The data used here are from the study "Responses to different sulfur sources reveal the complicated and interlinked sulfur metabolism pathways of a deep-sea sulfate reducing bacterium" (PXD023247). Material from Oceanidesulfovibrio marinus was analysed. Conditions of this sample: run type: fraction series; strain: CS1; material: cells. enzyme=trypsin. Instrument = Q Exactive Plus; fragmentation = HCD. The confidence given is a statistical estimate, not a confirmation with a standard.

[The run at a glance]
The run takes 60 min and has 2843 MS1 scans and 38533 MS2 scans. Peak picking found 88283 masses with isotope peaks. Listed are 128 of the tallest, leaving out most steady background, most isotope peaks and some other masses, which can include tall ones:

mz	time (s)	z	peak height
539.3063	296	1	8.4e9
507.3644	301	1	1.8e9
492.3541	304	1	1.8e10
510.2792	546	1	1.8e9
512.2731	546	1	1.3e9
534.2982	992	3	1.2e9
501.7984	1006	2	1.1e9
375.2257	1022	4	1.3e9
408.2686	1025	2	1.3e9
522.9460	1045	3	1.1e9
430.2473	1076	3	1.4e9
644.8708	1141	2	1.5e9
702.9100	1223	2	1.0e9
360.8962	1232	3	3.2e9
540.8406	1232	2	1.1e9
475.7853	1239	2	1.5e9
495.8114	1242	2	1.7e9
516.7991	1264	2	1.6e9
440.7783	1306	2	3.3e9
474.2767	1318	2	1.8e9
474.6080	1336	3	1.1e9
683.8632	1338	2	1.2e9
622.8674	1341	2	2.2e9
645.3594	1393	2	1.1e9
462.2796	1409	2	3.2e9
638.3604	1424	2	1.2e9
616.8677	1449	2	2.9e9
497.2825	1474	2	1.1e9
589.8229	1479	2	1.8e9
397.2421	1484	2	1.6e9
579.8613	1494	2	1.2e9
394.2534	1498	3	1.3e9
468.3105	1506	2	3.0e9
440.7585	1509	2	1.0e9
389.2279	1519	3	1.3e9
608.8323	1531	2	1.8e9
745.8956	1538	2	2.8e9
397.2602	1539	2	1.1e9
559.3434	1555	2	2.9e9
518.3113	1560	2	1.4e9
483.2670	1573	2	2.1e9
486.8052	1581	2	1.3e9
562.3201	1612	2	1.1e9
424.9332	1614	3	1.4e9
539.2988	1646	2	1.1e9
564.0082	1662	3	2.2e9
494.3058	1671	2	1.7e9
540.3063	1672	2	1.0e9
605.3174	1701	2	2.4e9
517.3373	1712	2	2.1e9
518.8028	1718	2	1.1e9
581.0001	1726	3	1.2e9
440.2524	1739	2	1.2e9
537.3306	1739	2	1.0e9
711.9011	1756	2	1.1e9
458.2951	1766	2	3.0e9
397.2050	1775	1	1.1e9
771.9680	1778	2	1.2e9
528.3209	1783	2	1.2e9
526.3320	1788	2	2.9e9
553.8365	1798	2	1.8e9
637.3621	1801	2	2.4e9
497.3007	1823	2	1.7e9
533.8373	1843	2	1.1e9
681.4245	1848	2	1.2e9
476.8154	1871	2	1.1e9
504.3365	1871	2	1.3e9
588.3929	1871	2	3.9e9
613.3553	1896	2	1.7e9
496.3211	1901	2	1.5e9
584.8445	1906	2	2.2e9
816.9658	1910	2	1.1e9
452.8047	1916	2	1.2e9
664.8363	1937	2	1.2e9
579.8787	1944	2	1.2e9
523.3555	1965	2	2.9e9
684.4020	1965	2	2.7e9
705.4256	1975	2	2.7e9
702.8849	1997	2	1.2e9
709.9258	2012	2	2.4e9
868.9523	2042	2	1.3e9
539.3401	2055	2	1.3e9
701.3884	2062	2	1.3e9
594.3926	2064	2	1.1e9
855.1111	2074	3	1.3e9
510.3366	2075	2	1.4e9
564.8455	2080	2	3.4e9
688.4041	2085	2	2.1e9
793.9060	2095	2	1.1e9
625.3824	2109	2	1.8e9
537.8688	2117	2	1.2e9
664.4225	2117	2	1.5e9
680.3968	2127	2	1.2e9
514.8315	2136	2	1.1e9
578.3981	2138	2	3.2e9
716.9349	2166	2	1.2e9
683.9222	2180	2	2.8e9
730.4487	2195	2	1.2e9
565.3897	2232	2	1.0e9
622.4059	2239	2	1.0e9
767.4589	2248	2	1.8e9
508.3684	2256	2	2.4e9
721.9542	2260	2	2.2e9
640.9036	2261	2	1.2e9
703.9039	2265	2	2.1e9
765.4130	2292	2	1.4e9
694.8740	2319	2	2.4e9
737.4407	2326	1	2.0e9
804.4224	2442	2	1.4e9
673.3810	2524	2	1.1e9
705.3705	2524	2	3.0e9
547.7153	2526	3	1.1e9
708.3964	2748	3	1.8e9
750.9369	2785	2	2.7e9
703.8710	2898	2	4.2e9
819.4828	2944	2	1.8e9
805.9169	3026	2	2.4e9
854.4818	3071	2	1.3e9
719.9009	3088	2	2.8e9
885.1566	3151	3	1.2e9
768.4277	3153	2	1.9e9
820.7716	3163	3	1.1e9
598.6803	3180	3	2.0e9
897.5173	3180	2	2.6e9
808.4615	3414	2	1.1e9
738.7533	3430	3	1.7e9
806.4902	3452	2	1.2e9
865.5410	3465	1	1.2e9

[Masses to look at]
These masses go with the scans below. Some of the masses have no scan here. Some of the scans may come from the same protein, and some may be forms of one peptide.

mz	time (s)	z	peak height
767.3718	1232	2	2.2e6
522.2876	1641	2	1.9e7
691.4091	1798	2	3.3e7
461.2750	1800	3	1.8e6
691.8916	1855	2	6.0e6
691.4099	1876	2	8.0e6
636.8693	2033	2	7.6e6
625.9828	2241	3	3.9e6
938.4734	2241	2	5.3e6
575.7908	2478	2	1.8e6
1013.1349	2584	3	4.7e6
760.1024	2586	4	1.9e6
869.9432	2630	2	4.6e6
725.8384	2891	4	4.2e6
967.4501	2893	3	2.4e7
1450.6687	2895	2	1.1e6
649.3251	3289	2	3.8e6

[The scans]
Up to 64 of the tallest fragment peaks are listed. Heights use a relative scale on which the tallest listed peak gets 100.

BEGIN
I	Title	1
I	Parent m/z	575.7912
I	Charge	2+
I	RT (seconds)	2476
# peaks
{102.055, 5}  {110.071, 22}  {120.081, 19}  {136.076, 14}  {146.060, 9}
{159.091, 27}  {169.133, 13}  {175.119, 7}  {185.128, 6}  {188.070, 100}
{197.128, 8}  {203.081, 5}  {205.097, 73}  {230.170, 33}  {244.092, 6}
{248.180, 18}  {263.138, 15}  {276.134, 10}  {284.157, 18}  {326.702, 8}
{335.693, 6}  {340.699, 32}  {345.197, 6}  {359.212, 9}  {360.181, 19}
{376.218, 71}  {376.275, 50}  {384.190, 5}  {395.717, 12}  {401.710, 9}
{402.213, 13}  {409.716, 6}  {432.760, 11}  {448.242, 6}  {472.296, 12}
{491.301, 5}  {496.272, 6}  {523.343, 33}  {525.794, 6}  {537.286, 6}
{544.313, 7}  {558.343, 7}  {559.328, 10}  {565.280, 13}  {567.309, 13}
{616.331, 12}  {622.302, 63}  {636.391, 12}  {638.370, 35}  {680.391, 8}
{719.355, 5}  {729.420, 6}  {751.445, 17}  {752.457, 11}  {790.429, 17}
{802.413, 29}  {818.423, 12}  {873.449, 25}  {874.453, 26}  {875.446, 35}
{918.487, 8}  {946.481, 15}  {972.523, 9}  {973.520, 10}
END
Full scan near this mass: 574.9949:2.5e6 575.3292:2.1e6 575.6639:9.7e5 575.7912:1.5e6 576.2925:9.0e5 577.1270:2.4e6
Sequence: [TMT6plex]-DGYGPVGAW (0.99)
From: Adenylyl-sulfate reductase subunit alpha (DQK91_00230, A0A6P1ZPA3)
Peaks accounted for:
  205.097 y1
  622.302 b4
  875.446 b7
  230.170 tag ion
  159.091 immonium W
  790.429 a6
  946.481 b8
  136.076 immonium Y
  565.280 b3
  402.213 b2
  818.423 b6
  276.134 y2
  918.487 a8
  537.286 a3
  345.197 b1
  719.355 b5

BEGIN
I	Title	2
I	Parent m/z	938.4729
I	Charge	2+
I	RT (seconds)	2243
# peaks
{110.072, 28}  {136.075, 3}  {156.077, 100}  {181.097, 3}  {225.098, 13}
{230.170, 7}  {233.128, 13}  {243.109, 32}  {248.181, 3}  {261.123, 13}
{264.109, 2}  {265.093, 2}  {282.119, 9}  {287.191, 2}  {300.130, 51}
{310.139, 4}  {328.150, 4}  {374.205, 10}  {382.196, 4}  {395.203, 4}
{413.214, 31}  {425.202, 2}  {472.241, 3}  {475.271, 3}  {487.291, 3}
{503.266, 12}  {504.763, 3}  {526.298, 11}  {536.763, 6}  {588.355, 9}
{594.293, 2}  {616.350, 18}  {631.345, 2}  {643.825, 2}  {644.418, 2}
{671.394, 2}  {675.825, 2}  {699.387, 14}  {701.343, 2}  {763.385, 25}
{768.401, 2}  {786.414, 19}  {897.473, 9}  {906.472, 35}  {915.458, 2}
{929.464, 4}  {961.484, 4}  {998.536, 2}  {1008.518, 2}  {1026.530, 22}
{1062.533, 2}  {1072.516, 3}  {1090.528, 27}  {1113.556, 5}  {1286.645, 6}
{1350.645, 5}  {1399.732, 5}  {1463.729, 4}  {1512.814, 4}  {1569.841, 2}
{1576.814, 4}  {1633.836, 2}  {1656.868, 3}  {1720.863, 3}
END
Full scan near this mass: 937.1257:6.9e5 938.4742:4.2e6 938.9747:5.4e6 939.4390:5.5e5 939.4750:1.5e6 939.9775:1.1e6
Sequence: [TMT6plex]-GSEIM[Oxidation]PTEPYLLGSH (0.99)
From: Adenylyl-sulfate reductase subunit alpha (DQK91_00230, A0A6P1ZPA3)
Peaks accounted for:
  156.077 y1
  300.130 y3
  906.472 precursor-64^2
  243.109 y2
  413.214 y4
  110.072 immonium H
  1090.528 b8
  763.385 b5
  1026.530 b8-64
  786.414 y7
  616.350 b4
  699.387 b5-64
  225.098 y2-18
  261.123 int(PY)
  233.128 int(PY-28)
  503.266 b3
  526.298 y5
  374.205 int(PYL)
  282.119 y3-18
  588.355 a4
  230.170 tag ion
  1286.645 b10-64
  1113.556 y10
  1399.732 b11-64
  1350.645 b10
  1512.814 b12-64
  929.464 precursor-18^2
  395.203 y4-18
  1463.729 b11
  961.484 b7
  1576.814 b12
  310.139 int(PTE-18)
  328.150 int(PTE)
  1656.868 b14-64
  1072.516 b8-18
  1720.863 b14
  136.075 immonium Y
  475.271 a3
  487.291 int(PYLL)
  1569.841 b13-64
  768.401 y7-18
  1062.533 a8
  287.191 b1
  425.202 int(PTEP)
  631.345 int(PYLLGS)
  915.458 y8
  1633.836 b13

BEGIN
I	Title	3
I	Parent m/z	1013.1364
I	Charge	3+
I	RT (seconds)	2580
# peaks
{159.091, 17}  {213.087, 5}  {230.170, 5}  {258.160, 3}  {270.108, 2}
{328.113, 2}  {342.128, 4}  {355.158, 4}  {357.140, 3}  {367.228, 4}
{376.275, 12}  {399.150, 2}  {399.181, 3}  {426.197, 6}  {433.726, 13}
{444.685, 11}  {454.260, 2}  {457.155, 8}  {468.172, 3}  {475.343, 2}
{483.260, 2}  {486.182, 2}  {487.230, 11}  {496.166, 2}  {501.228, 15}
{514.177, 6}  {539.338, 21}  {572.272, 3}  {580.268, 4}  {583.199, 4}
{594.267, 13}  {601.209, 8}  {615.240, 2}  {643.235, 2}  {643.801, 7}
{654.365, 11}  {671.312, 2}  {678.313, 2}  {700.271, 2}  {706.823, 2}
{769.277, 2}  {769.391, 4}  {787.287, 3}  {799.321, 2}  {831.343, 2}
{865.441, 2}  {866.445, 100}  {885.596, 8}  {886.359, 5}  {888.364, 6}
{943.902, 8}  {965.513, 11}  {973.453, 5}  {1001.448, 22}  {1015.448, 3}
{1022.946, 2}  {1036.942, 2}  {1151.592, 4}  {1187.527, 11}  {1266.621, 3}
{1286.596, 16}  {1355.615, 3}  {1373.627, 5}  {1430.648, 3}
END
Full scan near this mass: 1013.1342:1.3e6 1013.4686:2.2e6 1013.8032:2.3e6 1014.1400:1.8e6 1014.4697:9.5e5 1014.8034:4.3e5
Sequence: [TMT6plex]-HSGC[Carbamidomethyl]C[Carbamidomethyl]GIWVSGPDEDWVPDDYK[TMT6plex] (0.99)
From: Adenylyl-sulfate reductase subunit alpha (DQK91_00230, A0A6P1ZPA3)
Peaks accounted for:
  866.445 y5
  1001.448 b7
  539.338 y2
  159.091 immonium W
  1286.596 b9
  501.228 b7^2
  433.726 y5^2
  594.267 b8^2
  376.275 y1
  654.365 y3
  965.513 y6
  444.685 b6^2
  1187.527 b8
  943.902 b15^2
  457.155 int(PDED)
  643.801 b9^2
  888.364 b6
  1373.627 b10
  230.170 tag ion
  973.453 a7
  213.087 int(PD)
  367.228 b1
  769.391 y4
  342.128 int(PDE)
  1151.592 y7
  1430.648 b11
  1266.621 y8
  1355.615 b10-18
  357.140 int(SGPD)
  270.108 int(GPD)
  399.150 int(GPDE)
  643.235 int(PDEDW)
  454.260 b2
  483.260 y6^2
  1036.942 b16^2
  706.823 b11-18^2
  831.343 b5
  678.313 b10-18^2
  671.312 b4
  328.113 int(PDD)

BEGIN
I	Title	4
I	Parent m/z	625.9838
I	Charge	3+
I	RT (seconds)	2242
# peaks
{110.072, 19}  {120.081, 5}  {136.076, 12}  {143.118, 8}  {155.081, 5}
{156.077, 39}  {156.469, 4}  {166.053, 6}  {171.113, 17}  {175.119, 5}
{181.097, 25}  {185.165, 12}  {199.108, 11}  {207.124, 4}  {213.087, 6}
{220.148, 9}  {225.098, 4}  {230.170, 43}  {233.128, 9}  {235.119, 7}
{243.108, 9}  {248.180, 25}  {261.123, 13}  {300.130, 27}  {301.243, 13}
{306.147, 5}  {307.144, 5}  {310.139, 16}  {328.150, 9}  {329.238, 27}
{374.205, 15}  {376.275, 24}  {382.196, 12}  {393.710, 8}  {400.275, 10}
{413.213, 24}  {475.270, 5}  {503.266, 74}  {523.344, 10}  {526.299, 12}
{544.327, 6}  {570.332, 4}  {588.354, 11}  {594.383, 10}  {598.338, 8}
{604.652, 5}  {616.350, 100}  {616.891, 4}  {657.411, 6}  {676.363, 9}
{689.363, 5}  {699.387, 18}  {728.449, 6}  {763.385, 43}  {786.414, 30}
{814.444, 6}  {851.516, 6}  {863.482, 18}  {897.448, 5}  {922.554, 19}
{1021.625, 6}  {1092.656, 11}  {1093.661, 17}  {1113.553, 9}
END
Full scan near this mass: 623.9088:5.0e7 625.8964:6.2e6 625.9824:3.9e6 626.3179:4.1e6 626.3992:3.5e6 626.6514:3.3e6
Same neutral mass as scan 2, in a different charge state and at about the same time. The peaks in common include that scan's b5, y1, y2, y3, y4, y5, y7 and y10.
Sequence: [TMT6plex]-GSEIM[Oxidation]PTEPYLLGSH (0.99)
From: Adenylyl-sulfate reductase subunit alpha (DQK91_00230, A0A6P1ZPA3)
Peaks accounted for:
  616.350 b4
  503.266 b3
  763.385 b5
  230.170 tag ion
  156.077 y1
  786.414 y7
  300.130 y3
  181.097 int(PT-18)
  413.213 y4
  110.072 immonium H
  699.387 b5-64
  171.113 int(LG)
  310.139 int(PTE-18)
  374.205 int(PYL)
  261.123 int(PY)
  526.299 y5
  136.076 immonium Y
  588.354 a4
  199.108 int(PT)
  233.128 int(PY-28)
  243.108 y2
  1113.553 y10
  328.150 int(PTE)
  598.338 b4-18
  393.710 y7^2
  143.118 int(LG-28)
  897.448 y8-18
  475.270 a3
  689.363 y6
  604.652 precursor-64^3
  225.098 y2-18

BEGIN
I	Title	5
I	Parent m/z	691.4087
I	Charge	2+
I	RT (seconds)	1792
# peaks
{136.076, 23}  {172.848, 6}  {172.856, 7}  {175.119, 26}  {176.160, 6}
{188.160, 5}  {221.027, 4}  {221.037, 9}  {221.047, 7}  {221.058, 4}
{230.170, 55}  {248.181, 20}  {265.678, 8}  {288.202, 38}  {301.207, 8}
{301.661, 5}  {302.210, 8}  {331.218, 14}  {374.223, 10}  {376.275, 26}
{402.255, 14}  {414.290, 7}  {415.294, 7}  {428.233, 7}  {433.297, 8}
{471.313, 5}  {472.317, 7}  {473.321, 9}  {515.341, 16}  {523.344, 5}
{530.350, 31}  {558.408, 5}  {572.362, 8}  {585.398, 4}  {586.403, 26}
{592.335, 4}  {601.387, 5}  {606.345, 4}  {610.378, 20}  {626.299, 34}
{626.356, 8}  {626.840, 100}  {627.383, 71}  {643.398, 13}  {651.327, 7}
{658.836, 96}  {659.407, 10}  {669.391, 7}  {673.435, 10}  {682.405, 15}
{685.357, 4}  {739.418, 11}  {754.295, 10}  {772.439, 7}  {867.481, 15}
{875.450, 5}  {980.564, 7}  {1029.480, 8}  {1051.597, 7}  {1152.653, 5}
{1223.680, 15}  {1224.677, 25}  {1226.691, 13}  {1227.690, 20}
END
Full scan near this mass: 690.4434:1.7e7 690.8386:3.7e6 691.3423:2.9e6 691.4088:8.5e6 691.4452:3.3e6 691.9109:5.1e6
Sequence: [TMT6plex]-TALQESFK[TMT6plex] (0.99)
From: Adenylyl-sulfate reductase subunit alpha (DQK91_00230, A0A6P1ZPA3)
Peaks accounted for:
  230.170 tag ion
  376.275 y1
  610.378 y3
  515.341 b3
  682.405 precursor-18^2
  867.481 y5
  402.255 b2
  331.218 b1
  643.398 b4
  739.418 y4
  772.439 b5
  980.564 y6
  1051.597 y7
  523.344 y2

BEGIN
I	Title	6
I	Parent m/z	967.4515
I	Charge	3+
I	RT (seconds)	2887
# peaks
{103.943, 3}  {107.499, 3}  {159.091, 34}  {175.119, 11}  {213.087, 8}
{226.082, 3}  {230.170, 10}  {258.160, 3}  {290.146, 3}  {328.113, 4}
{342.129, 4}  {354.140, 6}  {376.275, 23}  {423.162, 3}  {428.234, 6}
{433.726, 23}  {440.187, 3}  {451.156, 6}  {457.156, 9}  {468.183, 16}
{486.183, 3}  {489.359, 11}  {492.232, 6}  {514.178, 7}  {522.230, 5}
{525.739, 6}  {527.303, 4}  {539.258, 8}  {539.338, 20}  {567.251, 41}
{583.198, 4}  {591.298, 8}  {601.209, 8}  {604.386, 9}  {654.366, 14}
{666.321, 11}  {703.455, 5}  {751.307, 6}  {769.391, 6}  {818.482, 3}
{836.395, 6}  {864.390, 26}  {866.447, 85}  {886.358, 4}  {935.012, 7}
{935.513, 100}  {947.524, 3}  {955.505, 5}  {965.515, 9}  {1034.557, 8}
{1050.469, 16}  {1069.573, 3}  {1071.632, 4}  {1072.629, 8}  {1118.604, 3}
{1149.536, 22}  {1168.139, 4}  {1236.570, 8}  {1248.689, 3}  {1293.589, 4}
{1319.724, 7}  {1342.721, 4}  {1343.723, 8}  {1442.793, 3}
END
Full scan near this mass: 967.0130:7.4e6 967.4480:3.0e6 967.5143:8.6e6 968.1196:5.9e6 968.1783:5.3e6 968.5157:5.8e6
Relative to scan 3, this peptide measures about 137.05 Da lighter. Recurring here: that scan's y1, y2, y3, y4, y5, y5^2 and y6. Moved by the same mass: that scan's b6 to 751.307 (b5 here), b7 to 864.390 (b6 here), b8 to 1050.469 (b7 here), b9 to 1149.536 (b8 here), b10 to 1236.570 (b9 here).
Sequence: [TMT6plex]-SGC[Carbamidomethyl]C[Carbamidomethyl]GIWVSGPDEDWVPDDYK[TMT6plex] (0.99)
From: Adenylyl-sulfate reductase subunit alpha (DQK91_00230, A0A6P1ZPA3)
Peaks accounted for:
  866.447 y5
  159.091 immonium W
  864.390 b6
  376.275 y1
  433.726 y5^2
  1149.536 b8
  539.338 y2
  1050.469 b7
  654.366 y3
  230.170 tag ion
  457.156 int(PDED)
  965.515 y6
  1236.570 b9
  213.087 int(PD)
  836.395 a6
  751.307 b5
  769.391 y4
  342.129 int(PDE)
  328.113 int(PDD)
  1293.589 b10

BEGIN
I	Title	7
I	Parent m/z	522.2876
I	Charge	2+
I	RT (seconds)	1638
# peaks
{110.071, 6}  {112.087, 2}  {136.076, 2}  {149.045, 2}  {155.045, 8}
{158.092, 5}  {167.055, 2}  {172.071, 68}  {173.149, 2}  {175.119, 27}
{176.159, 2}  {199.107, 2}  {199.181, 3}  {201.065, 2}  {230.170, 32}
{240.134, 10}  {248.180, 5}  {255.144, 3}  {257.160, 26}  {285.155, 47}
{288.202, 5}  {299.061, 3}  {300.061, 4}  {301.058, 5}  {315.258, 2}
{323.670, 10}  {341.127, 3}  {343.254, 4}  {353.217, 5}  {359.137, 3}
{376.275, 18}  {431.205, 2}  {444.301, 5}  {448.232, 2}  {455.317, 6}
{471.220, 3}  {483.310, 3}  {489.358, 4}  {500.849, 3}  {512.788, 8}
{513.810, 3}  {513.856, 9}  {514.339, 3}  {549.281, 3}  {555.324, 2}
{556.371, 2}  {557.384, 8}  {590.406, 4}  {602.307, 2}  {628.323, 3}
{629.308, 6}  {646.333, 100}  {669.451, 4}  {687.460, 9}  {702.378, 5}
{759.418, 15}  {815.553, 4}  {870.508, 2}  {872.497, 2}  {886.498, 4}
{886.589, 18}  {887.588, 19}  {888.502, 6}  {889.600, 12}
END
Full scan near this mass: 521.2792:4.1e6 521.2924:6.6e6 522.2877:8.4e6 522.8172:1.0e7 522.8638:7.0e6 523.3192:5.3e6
Sequence: GNIIPTC[Carbamidomethyl]LR (0.99)
From: Adenylyl-sulfate reductase subunit alpha (DQK91_00230, A0A6P1ZPA3)
Peaks accounted for:
  646.333 y5
  172.071 b2
  285.155 b3
  175.119 y1
  257.160 a3
  759.418 y6
  323.670 y5^2
  155.045 b2-17
  629.308 y5-17
  158.092 y1-17
  288.202 y2
  628.323 y5-18
  359.137 int(PTC[Carbamidomethyl])
  341.127 int(PTC[Carbamidomethyl]-18)
  549.281 y4
  431.205 y3-17
  872.497 y7
  448.232 y3
  199.107 int(PT)
  112.087 immonium R-17

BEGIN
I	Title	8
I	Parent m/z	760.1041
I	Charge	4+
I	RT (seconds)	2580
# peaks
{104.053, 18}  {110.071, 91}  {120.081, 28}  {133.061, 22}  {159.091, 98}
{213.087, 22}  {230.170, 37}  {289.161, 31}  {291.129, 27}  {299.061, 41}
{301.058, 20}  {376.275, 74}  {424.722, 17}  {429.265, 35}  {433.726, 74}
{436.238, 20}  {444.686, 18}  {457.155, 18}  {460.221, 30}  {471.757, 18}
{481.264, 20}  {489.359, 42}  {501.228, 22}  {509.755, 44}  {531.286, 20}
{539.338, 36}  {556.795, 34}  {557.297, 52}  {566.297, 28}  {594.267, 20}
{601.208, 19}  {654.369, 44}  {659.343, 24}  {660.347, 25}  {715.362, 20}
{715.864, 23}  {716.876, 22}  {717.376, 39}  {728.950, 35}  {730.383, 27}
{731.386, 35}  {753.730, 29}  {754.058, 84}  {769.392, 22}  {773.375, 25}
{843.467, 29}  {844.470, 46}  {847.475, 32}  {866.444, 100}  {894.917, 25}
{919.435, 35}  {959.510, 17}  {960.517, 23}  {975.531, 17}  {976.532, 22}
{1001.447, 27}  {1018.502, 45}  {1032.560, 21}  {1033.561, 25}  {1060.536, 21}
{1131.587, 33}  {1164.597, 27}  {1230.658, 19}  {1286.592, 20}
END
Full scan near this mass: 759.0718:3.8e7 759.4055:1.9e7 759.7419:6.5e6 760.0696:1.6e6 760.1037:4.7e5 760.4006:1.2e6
Same neutral mass as scan 3, in a different charge state and at about the same time. Recurring here: scan 3's b8^2, b9, y1, y2, y3, y4, y5 and y5^2.
Sequence: [TMT6plex]-HSGC[Carbamidomethyl]C[Carbamidomethyl]GIWVSGPDEDWVPDDYK[TMT6plex] (0.90)
From: Adenylyl-sulfate reductase subunit alpha (DQK91_00230, A0A6P1ZPA3)
Peaks accounted for:
  866.444 y5
  159.091 immonium W
  110.071 immonium H
  433.726 y5^2
  376.275 y1
  654.369 y3
  230.170 tag ion
  539.338 y2
  1001.447 b7
  501.228 b7^2
  769.392 y4
  1286.592 b9
  594.267 b8^2
  444.686 b6^2
  457.155 int(PDED)
  424.722 y5-18^2

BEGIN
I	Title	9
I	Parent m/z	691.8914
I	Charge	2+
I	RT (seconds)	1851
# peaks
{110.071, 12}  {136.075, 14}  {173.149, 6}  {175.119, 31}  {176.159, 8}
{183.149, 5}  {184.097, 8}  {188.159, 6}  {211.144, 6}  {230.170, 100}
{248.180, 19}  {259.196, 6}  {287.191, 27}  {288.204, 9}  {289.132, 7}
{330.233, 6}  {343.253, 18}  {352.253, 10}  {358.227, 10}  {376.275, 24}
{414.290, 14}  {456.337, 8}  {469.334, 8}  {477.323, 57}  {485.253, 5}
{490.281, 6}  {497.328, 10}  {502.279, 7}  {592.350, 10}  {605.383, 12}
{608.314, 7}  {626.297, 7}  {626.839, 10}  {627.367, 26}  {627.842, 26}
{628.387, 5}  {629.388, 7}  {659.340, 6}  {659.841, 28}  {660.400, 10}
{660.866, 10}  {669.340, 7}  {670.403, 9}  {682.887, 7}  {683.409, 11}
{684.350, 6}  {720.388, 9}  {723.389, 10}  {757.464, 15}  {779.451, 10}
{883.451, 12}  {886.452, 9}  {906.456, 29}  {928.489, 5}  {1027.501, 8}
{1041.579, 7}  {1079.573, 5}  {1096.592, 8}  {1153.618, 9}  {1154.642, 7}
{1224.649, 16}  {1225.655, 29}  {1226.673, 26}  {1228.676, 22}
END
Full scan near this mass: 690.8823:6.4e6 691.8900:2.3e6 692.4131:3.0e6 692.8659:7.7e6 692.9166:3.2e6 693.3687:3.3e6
Sequence: [TMT6plex]-GPIYMDTK[TMT6plex] (0.99)
From: Adenylyl-sulfate reductase subunit alpha (DQK91_00230, A0A6P1ZPA3)
Peaks accounted for:
  230.170 tag ion
  477.323 y2
  906.456 b6
  287.191 b1
  376.275 y1
  136.075 immonium Y
  723.389 y4
  592.350 y3
  497.328 b3
  886.452 y5
  469.334 a3
  1096.592 y7
  682.887 precursor-18^2
  259.196 a1
  1079.573 y7-17

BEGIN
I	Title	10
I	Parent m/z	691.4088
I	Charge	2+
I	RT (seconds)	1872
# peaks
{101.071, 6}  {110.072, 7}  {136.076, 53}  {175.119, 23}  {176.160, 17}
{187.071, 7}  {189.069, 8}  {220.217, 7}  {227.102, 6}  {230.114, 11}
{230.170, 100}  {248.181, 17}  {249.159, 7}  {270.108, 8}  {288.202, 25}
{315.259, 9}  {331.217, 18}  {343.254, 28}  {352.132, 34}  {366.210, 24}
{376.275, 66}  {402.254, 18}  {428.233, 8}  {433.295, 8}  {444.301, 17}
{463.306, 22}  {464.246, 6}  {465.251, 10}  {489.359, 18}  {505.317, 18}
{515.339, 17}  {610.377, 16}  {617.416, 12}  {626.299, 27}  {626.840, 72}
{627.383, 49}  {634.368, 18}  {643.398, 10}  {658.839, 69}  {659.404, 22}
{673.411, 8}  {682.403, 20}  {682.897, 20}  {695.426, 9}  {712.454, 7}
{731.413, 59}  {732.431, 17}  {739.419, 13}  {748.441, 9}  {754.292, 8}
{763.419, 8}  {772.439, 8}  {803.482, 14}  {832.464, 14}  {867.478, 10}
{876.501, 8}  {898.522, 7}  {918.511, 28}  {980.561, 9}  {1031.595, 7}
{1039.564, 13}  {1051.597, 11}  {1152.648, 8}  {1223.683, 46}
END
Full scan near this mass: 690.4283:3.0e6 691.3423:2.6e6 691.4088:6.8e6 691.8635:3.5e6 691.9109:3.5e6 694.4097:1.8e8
The same precursor as scan 5. The peaks in common include that scan's b4, b5, y1, y3, y4, y5, y6 and y7.
Sequence: [TMT6plex]-TALQESFK[TMT6plex] (0.98)
From: Adenylyl-sulfate reductase subunit alpha (DQK91_00230, A0A6P1ZPA3)
Peaks accounted for:
  230.170 tag ion
  376.275 y1
  682.897 precursor-17^2
  682.403 precursor-18^2
  402.254 b2
  331.217 b1
  515.339 b3
  610.377 y3
  739.419 y4
  1051.597 y7
  867.478 y5
  643.398 b4
  980.561 y6
  772.439 b5
  101.071 immonium Q

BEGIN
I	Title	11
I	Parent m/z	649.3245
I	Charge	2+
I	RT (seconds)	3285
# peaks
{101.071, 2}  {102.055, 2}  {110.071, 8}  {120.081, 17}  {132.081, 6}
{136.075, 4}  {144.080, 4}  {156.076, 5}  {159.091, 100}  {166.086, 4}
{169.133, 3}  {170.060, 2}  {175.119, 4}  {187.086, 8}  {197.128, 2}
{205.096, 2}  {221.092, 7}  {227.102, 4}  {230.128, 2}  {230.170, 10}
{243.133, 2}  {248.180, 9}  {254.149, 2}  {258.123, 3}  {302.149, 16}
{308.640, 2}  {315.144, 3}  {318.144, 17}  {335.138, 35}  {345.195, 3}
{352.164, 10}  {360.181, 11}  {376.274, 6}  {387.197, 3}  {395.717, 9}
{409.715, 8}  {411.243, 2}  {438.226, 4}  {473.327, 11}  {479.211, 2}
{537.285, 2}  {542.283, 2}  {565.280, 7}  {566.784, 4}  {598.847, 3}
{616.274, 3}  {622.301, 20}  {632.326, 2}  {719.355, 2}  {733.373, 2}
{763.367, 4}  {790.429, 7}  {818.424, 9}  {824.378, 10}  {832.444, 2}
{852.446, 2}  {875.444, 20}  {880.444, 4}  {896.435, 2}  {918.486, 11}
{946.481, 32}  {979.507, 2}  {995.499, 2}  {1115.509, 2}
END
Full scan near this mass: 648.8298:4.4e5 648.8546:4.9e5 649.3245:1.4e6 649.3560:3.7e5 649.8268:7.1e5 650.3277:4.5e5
Compared with scan 1, the neutral mass is about 147.07 Da heavier. Recurring here: scan 1's b1, b3, b4, b5, b6, b7 and b8. Shifted by that mass: that scan's y1 to 352.164 (y2 here).
Sequence: [TMT6plex]-DGYGPVGAWF (0.99)
From: Adenylyl-sulfate reductase subunit alpha (DQK91_00230, A0A6P1ZPA3)
Peaks accounted for:
  159.091 immonium W
  946.481 b8
  875.444 b7
  622.301 b4
  318.144 int(YGP)
  120.081 immonium F
  918.486 a8
  230.170 tag ion
  352.164 y2
  818.424 b6
  221.092 int(GY)
  790.429 a6
  565.280 b3
  166.086 y1
  136.075 immonium Y
  169.133 int(PV-28)
  258.123 int(AW)
  315.144 int(GAW)
  345.195 b1
  537.285 a3
  719.355 b5
  896.435 y8
  254.149 int(GPV)
  230.128 int(AW-28)
  197.128 int(PV)

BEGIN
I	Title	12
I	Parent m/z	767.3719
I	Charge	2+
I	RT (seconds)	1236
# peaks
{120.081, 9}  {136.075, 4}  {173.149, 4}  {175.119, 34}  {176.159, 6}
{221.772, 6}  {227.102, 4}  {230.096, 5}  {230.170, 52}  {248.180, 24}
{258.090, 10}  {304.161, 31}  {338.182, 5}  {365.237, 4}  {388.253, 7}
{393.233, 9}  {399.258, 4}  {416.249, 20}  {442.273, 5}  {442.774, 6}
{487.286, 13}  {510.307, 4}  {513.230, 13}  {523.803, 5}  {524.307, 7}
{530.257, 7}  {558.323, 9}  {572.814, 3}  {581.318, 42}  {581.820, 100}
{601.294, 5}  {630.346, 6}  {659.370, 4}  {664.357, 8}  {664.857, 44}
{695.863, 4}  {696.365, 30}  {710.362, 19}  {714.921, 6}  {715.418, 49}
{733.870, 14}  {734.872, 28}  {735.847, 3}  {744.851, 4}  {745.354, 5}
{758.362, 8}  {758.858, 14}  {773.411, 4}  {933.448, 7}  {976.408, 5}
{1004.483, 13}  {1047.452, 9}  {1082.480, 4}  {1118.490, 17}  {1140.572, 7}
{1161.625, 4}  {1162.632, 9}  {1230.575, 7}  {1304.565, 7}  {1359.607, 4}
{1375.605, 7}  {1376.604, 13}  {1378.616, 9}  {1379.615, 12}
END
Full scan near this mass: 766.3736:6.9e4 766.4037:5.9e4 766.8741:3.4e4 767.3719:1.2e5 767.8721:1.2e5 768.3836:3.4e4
Sequence: [TMT6plex]-WAATNC[Carbamidomethyl]APEER (0.99)
From: Adenylyl-sulfate reductase subunit alpha (DQK91_00230, A0A6P1ZPA3)
Peaks accounted for:
  230.170 tag ion
  175.119 y1
  304.161 y2
  416.249 b1
  1118.490 y10
  758.858 precursor-17^2
  487.286 b2
  513.230 y4-17
  1004.483 b7
  558.323 b3
  1047.452 y9
  758.362 precursor-18^2
  388.253 a1
  530.257 y4
  1230.575 b9
  933.448 b6
  601.294 y5
  976.408 y8
  773.411 b5
  659.370 b4
  1359.607 b10

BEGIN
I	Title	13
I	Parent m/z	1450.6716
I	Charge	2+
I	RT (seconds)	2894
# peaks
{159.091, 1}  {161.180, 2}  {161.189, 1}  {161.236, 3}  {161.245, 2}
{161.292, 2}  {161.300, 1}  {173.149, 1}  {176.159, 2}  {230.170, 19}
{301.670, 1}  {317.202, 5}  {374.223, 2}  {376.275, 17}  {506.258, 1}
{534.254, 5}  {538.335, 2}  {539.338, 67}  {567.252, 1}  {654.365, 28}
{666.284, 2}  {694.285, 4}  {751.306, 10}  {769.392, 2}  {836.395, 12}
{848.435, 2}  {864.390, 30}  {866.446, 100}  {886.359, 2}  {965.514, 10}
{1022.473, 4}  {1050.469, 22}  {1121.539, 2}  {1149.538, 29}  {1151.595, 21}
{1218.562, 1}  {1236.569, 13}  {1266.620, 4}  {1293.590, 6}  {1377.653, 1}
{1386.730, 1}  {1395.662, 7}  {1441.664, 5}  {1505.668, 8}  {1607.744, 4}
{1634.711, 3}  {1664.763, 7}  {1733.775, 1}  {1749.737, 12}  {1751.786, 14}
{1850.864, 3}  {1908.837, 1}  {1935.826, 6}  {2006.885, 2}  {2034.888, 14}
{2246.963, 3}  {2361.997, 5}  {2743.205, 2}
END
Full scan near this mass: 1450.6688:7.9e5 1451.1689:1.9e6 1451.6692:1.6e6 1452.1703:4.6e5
Same neutral mass as scan 6, in a different charge state and at about the same time. Shared peaks include that scan's b9, b10, y1, y2, y3, y4, y5 and y6.
Sequence: [TMT6plex]-SGC[Carbamidomethyl]C[Carbamidomethyl]GIWVSGPDEDWVPDDYK[TMT6plex] (0.99)
From: Adenylyl-sulfate reductase subunit alpha (DQK91_00230, A0A6P1ZPA3)
Peaks accounted for:
  866.446 y5
  539.338 y2
  864.390 b6
  1149.538 b8
  654.365 y3
  1050.469 b7
  1151.595 y7
  230.170 tag ion
  376.275 y1
  2034.888 b16
  1751.786 y13
  1236.569 b9
  836.395 a6
  1749.737 b14
  965.514 y6
  751.306 b5
  1505.668 b12
  1395.662 y9
  1664.763 y12
  1935.826 b15
  1293.590 b10
  317.202 b1
  534.254 b3
  2361.997 b19
  1441.664 precursor-18^2
  694.285 b4
  1266.620 y8
  1607.744 y11
  1022.473 a7
  2246.963 b18
  1850.864 y14
  1634.711 b13
  1121.539 a8
  769.392 y4
  2006.885 a16
  374.223 b2
  848.435 y5-18
  506.258 a3
  1218.562 b9-18
  1377.653 y9-18
  159.091 immonium W
  1733.775 y13-18

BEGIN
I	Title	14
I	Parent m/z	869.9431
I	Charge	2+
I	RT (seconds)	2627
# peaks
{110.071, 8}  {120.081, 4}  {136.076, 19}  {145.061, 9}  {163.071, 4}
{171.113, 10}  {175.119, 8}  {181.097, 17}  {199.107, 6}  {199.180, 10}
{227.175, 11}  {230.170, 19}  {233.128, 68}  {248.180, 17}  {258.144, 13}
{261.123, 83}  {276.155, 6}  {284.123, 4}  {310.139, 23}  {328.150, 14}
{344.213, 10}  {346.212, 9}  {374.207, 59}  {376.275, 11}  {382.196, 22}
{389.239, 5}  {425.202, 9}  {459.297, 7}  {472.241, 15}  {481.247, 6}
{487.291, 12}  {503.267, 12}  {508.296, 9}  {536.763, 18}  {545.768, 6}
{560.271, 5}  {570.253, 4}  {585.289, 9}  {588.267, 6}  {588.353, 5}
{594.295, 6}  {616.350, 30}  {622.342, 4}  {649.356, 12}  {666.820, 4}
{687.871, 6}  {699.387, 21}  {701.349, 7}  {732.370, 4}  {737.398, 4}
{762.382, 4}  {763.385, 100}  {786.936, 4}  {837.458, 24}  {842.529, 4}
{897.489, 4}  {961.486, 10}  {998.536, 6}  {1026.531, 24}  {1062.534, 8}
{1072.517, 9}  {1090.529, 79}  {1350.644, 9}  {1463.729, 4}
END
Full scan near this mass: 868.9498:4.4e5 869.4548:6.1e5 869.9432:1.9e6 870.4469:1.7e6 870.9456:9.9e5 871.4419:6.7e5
Against scan 4, this peptide measures about 137.06 Da lighter. Recurring here: that scan's b3, b4 and b5. Moved by the same mass: scan 4's y3 to 163.071 (y2 here), y4 to 276.155 (y3 here), y5 to 389.239 (y4 here), y7 to 649.356 (y6 here).
Sequence: [TMT6plex]-GSEIM[Oxidation]PTEPYLLGS (0.99)
From: Adenylyl-sulfate reductase subunit alpha (DQK91_00230, A0A6P1ZPA3)
Peaks accounted for:
  763.385 b5
  1090.529 b8
  374.207 int(PYL)
  616.350 b4
  1026.531 b8-64
  310.139 int(PTE-18)
  699.387 b5-64
  230.170 tag ion
  136.076 immonium Y
  328.150 int(PTE)
  258.144 y3-18
  649.356 y6
  503.267 b3
  487.291 int(PYLL)
  961.486 b7
  425.202 int(PTEP)
  145.061 y2-18
  1350.644 b10
  1072.517 b8-18
  1062.534 a8
  701.349 int(PTEPYL)
  276.155 y3
  588.267 int(PTEPY)
  389.239 y4
  588.353 a4
  897.489 b7-64
  163.071 y2
  1463.729 b11

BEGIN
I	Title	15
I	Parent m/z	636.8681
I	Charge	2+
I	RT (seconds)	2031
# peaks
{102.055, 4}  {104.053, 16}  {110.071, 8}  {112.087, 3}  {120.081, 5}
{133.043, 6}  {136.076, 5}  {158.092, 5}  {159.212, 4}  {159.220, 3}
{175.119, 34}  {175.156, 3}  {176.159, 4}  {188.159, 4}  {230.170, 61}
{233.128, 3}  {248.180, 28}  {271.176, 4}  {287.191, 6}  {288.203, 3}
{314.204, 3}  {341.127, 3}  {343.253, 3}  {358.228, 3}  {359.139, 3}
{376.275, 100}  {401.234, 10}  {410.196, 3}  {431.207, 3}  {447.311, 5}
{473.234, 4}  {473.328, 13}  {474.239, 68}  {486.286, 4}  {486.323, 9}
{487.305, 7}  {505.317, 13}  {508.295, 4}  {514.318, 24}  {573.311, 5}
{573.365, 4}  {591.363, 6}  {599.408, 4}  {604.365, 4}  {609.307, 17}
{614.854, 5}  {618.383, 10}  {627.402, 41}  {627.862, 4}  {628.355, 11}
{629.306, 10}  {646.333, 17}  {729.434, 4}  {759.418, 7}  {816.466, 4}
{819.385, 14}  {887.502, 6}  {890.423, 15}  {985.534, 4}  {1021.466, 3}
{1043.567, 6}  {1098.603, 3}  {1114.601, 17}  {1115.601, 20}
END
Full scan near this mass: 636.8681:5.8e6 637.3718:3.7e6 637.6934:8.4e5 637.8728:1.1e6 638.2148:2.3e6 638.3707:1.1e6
Compared with scan 7, the neutral mass is about 229.16 Da heavier. Recurring here: scan 7's y1, y2, y5 and y6. Shifted by that mass: scan 7's b2 to 401.234, b3 to 514.318.
Sequence: [TMT6plex]-GNIIPTC[Carbamidomethyl]LR (0.99)
From: Adenylyl-sulfate reductase subunit alpha (DQK91_00230, A0A6P1ZPA3)
Peaks accounted for:
  230.170 tag ion
  627.402 b4
  175.119 y1
  514.318 b3
  646.333 y5
  628.355 precursor-17^2
  401.234 b2
  629.306 y5-17
  486.323 a3
  759.418 y6
  287.191 b1
  133.043 immonium C(cam)
  158.092 y1-17
  627.862 precursor-18^2
  985.534 b7
  599.408 a4
  271.176 y2-17
  431.207 y3-17
  341.127 int(PTC[Carbamidomethyl]-18)
  359.139 int(PTC[Carbamidomethyl])
  112.087 immonium R-17
  288.203 y2

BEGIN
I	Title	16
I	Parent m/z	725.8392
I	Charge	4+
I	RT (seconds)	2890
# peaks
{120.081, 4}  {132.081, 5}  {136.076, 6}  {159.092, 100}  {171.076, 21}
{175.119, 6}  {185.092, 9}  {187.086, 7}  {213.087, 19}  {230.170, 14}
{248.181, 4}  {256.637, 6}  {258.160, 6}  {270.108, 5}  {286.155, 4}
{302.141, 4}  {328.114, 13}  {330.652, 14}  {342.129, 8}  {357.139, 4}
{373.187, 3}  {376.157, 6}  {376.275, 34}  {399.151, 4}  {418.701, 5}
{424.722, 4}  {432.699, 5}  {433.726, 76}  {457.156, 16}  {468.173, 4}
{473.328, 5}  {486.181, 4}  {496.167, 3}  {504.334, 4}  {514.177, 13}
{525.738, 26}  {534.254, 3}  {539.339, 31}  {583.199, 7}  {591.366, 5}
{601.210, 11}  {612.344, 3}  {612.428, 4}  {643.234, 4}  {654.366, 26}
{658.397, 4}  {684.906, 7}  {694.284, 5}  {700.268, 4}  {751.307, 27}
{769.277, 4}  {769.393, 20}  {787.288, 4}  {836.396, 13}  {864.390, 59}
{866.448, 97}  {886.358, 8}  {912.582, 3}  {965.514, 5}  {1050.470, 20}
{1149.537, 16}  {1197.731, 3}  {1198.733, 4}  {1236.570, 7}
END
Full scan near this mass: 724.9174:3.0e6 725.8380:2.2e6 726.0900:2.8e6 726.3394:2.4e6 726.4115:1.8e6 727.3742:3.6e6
Same neutral mass as scan 13, at another charge and at about the same time. Shared peaks include scan 13's b8, b9, y1, y2, y3, y4, y5 and y6.
Sequence: [TMT6plex]-SGC[Carbamidomethyl]C[Carbamidomethyl]GIWVSGPDEDWVPDDYK[TMT6plex] (0.99)
From: Adenylyl-sulfate reductase subunit alpha (DQK91_00230, A0A6P1ZPA3)
Peaks accounted for:
  159.092 immonium W
  866.448 y5
  433.726 y5^2
  864.390 b6
  376.275 y1
  539.339 y2
  751.307 b5
  654.366 y3
  1050.470 b7
  769.393 y4
  213.087 int(PD)
  457.156 int(PDED)
  1149.537 b8
  230.170 tag ion
  328.114 int(PDD)
  836.396 a6
  185.092 int(PD-28)
  342.129 int(PDE)
  1236.570 b9
  136.076 immonium Y
  258.160 int(WV-28)
  965.514 y6
  270.108 int(GPD)
  694.284 b4
  399.151 int(GPDE)
  424.722 y5-18^2
  643.234 int(PDEDW)
  357.139 int(SGPD)
  286.155 int(WV)
  534.254 b3
  373.187 int(WVS)

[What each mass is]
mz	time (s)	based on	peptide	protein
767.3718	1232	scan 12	[TMT6plex]-WAATNC[Carbamidomethyl]APEER	Adenylyl-sulfate reductase subunit alpha (A0A6P1ZPA3)
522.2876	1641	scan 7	GNIIPTC[Carbamidomethyl]LR	Adenylyl-sulfate reductase subunit alpha (A0A6P1ZPA3)
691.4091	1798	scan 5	[TMT6plex]-TALQESFK[TMT6plex]	Adenylyl-sulfate reductase subunit alpha (A0A6P1ZPA3)
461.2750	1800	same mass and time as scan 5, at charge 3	[TMT6plex]-TALQESFK[TMT6plex]	Adenylyl-sulfate reductase subunit alpha (A0A6P1ZPA3)
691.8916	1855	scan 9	[TMT6plex]-GPIYMDTK[TMT6plex]	Adenylyl-sulfate reductase subunit alpha (A0A6P1ZPA3)
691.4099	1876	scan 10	[TMT6plex]-TALQESFK[TMT6plex]	Adenylyl-sulfate reductase subunit alpha (A0A6P1ZPA3)
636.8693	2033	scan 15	[TMT6plex]-GNIIPTC[Carbamidomethyl]LR	Adenylyl-sulfate reductase subunit alpha (A0A6P1ZPA3)
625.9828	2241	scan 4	[TMT6plex]-GSEIM[Oxidation]PTEPYLLGSH	Adenylyl-sulfate reductase subunit alpha (A0A6P1ZPA3)
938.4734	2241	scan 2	[TMT6plex]-GSEIM[Oxidation]PTEPYLLGSH	Adenylyl-sulfate reductase subunit alpha (A0A6P1ZPA3)
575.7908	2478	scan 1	[TMT6plex]-DGYGPVGAW	Adenylyl-sulfate reductase subunit alpha (A0A6P1ZPA3)
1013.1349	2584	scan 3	[TMT6plex]-HSGC[Carbamidomethyl]C[Carbamidomethyl]GIWVSGPDEDWVPDDYK[TMT6plex]	Adenylyl-sulfate reductase subunit alpha (A0A6P1ZPA3)
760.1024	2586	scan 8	[TMT6plex]-HSGC[Carbamidomethyl]C[Carbamidomethyl]GIWVSGPDEDWVPDDYK[TMT6plex]	Adenylyl-sulfate reductase subunit alpha (A0A6P1ZPA3)
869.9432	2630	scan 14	[TMT6plex]-GSEIM[Oxidation]PTEPYLLGS	Adenylyl-sulfate reductase subunit alpha (A0A6P1ZPA3)
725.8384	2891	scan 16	[TMT6plex]-SGC[Carbamidomethyl]C[Carbamidomethyl]GIWVSGPDEDWVPDDYK[TMT6plex]	Adenylyl-sulfate reductase subunit alpha (A0A6P1ZPA3)
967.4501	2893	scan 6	[TMT6plex]-SGC[Carbamidomethyl]C[Carbamidomethyl]GIWVSGPDEDWVPDDYK[TMT6plex]	Adenylyl-sulfate reductase subunit alpha (A0A6P1ZPA3)
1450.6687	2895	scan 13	[TMT6plex]-SGC[Carbamidomethyl]C[Carbamidomethyl]GIWVSGPDEDWVPDDYK[TMT6plex]	Adenylyl-sulfate reductase subunit alpha (A0A6P1ZPA3)
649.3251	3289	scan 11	[TMT6plex]-DGYGPVGAWF	Adenylyl-sulfate reductase subunit alpha (A0A6P1ZPA3)

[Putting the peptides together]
- Scans 1, 2, 3, 4, 5, 6, 7, 8, 9, 10, 11, 12, 13, 14, 15 and 16: 10 peptides of Adenylyl-sulfate reductase subunit alpha (DQK91_00230, A0A6P1ZPA3). These scans cover residues 285-294, 328-336, 349-364 and 393-439 of its 664 residues.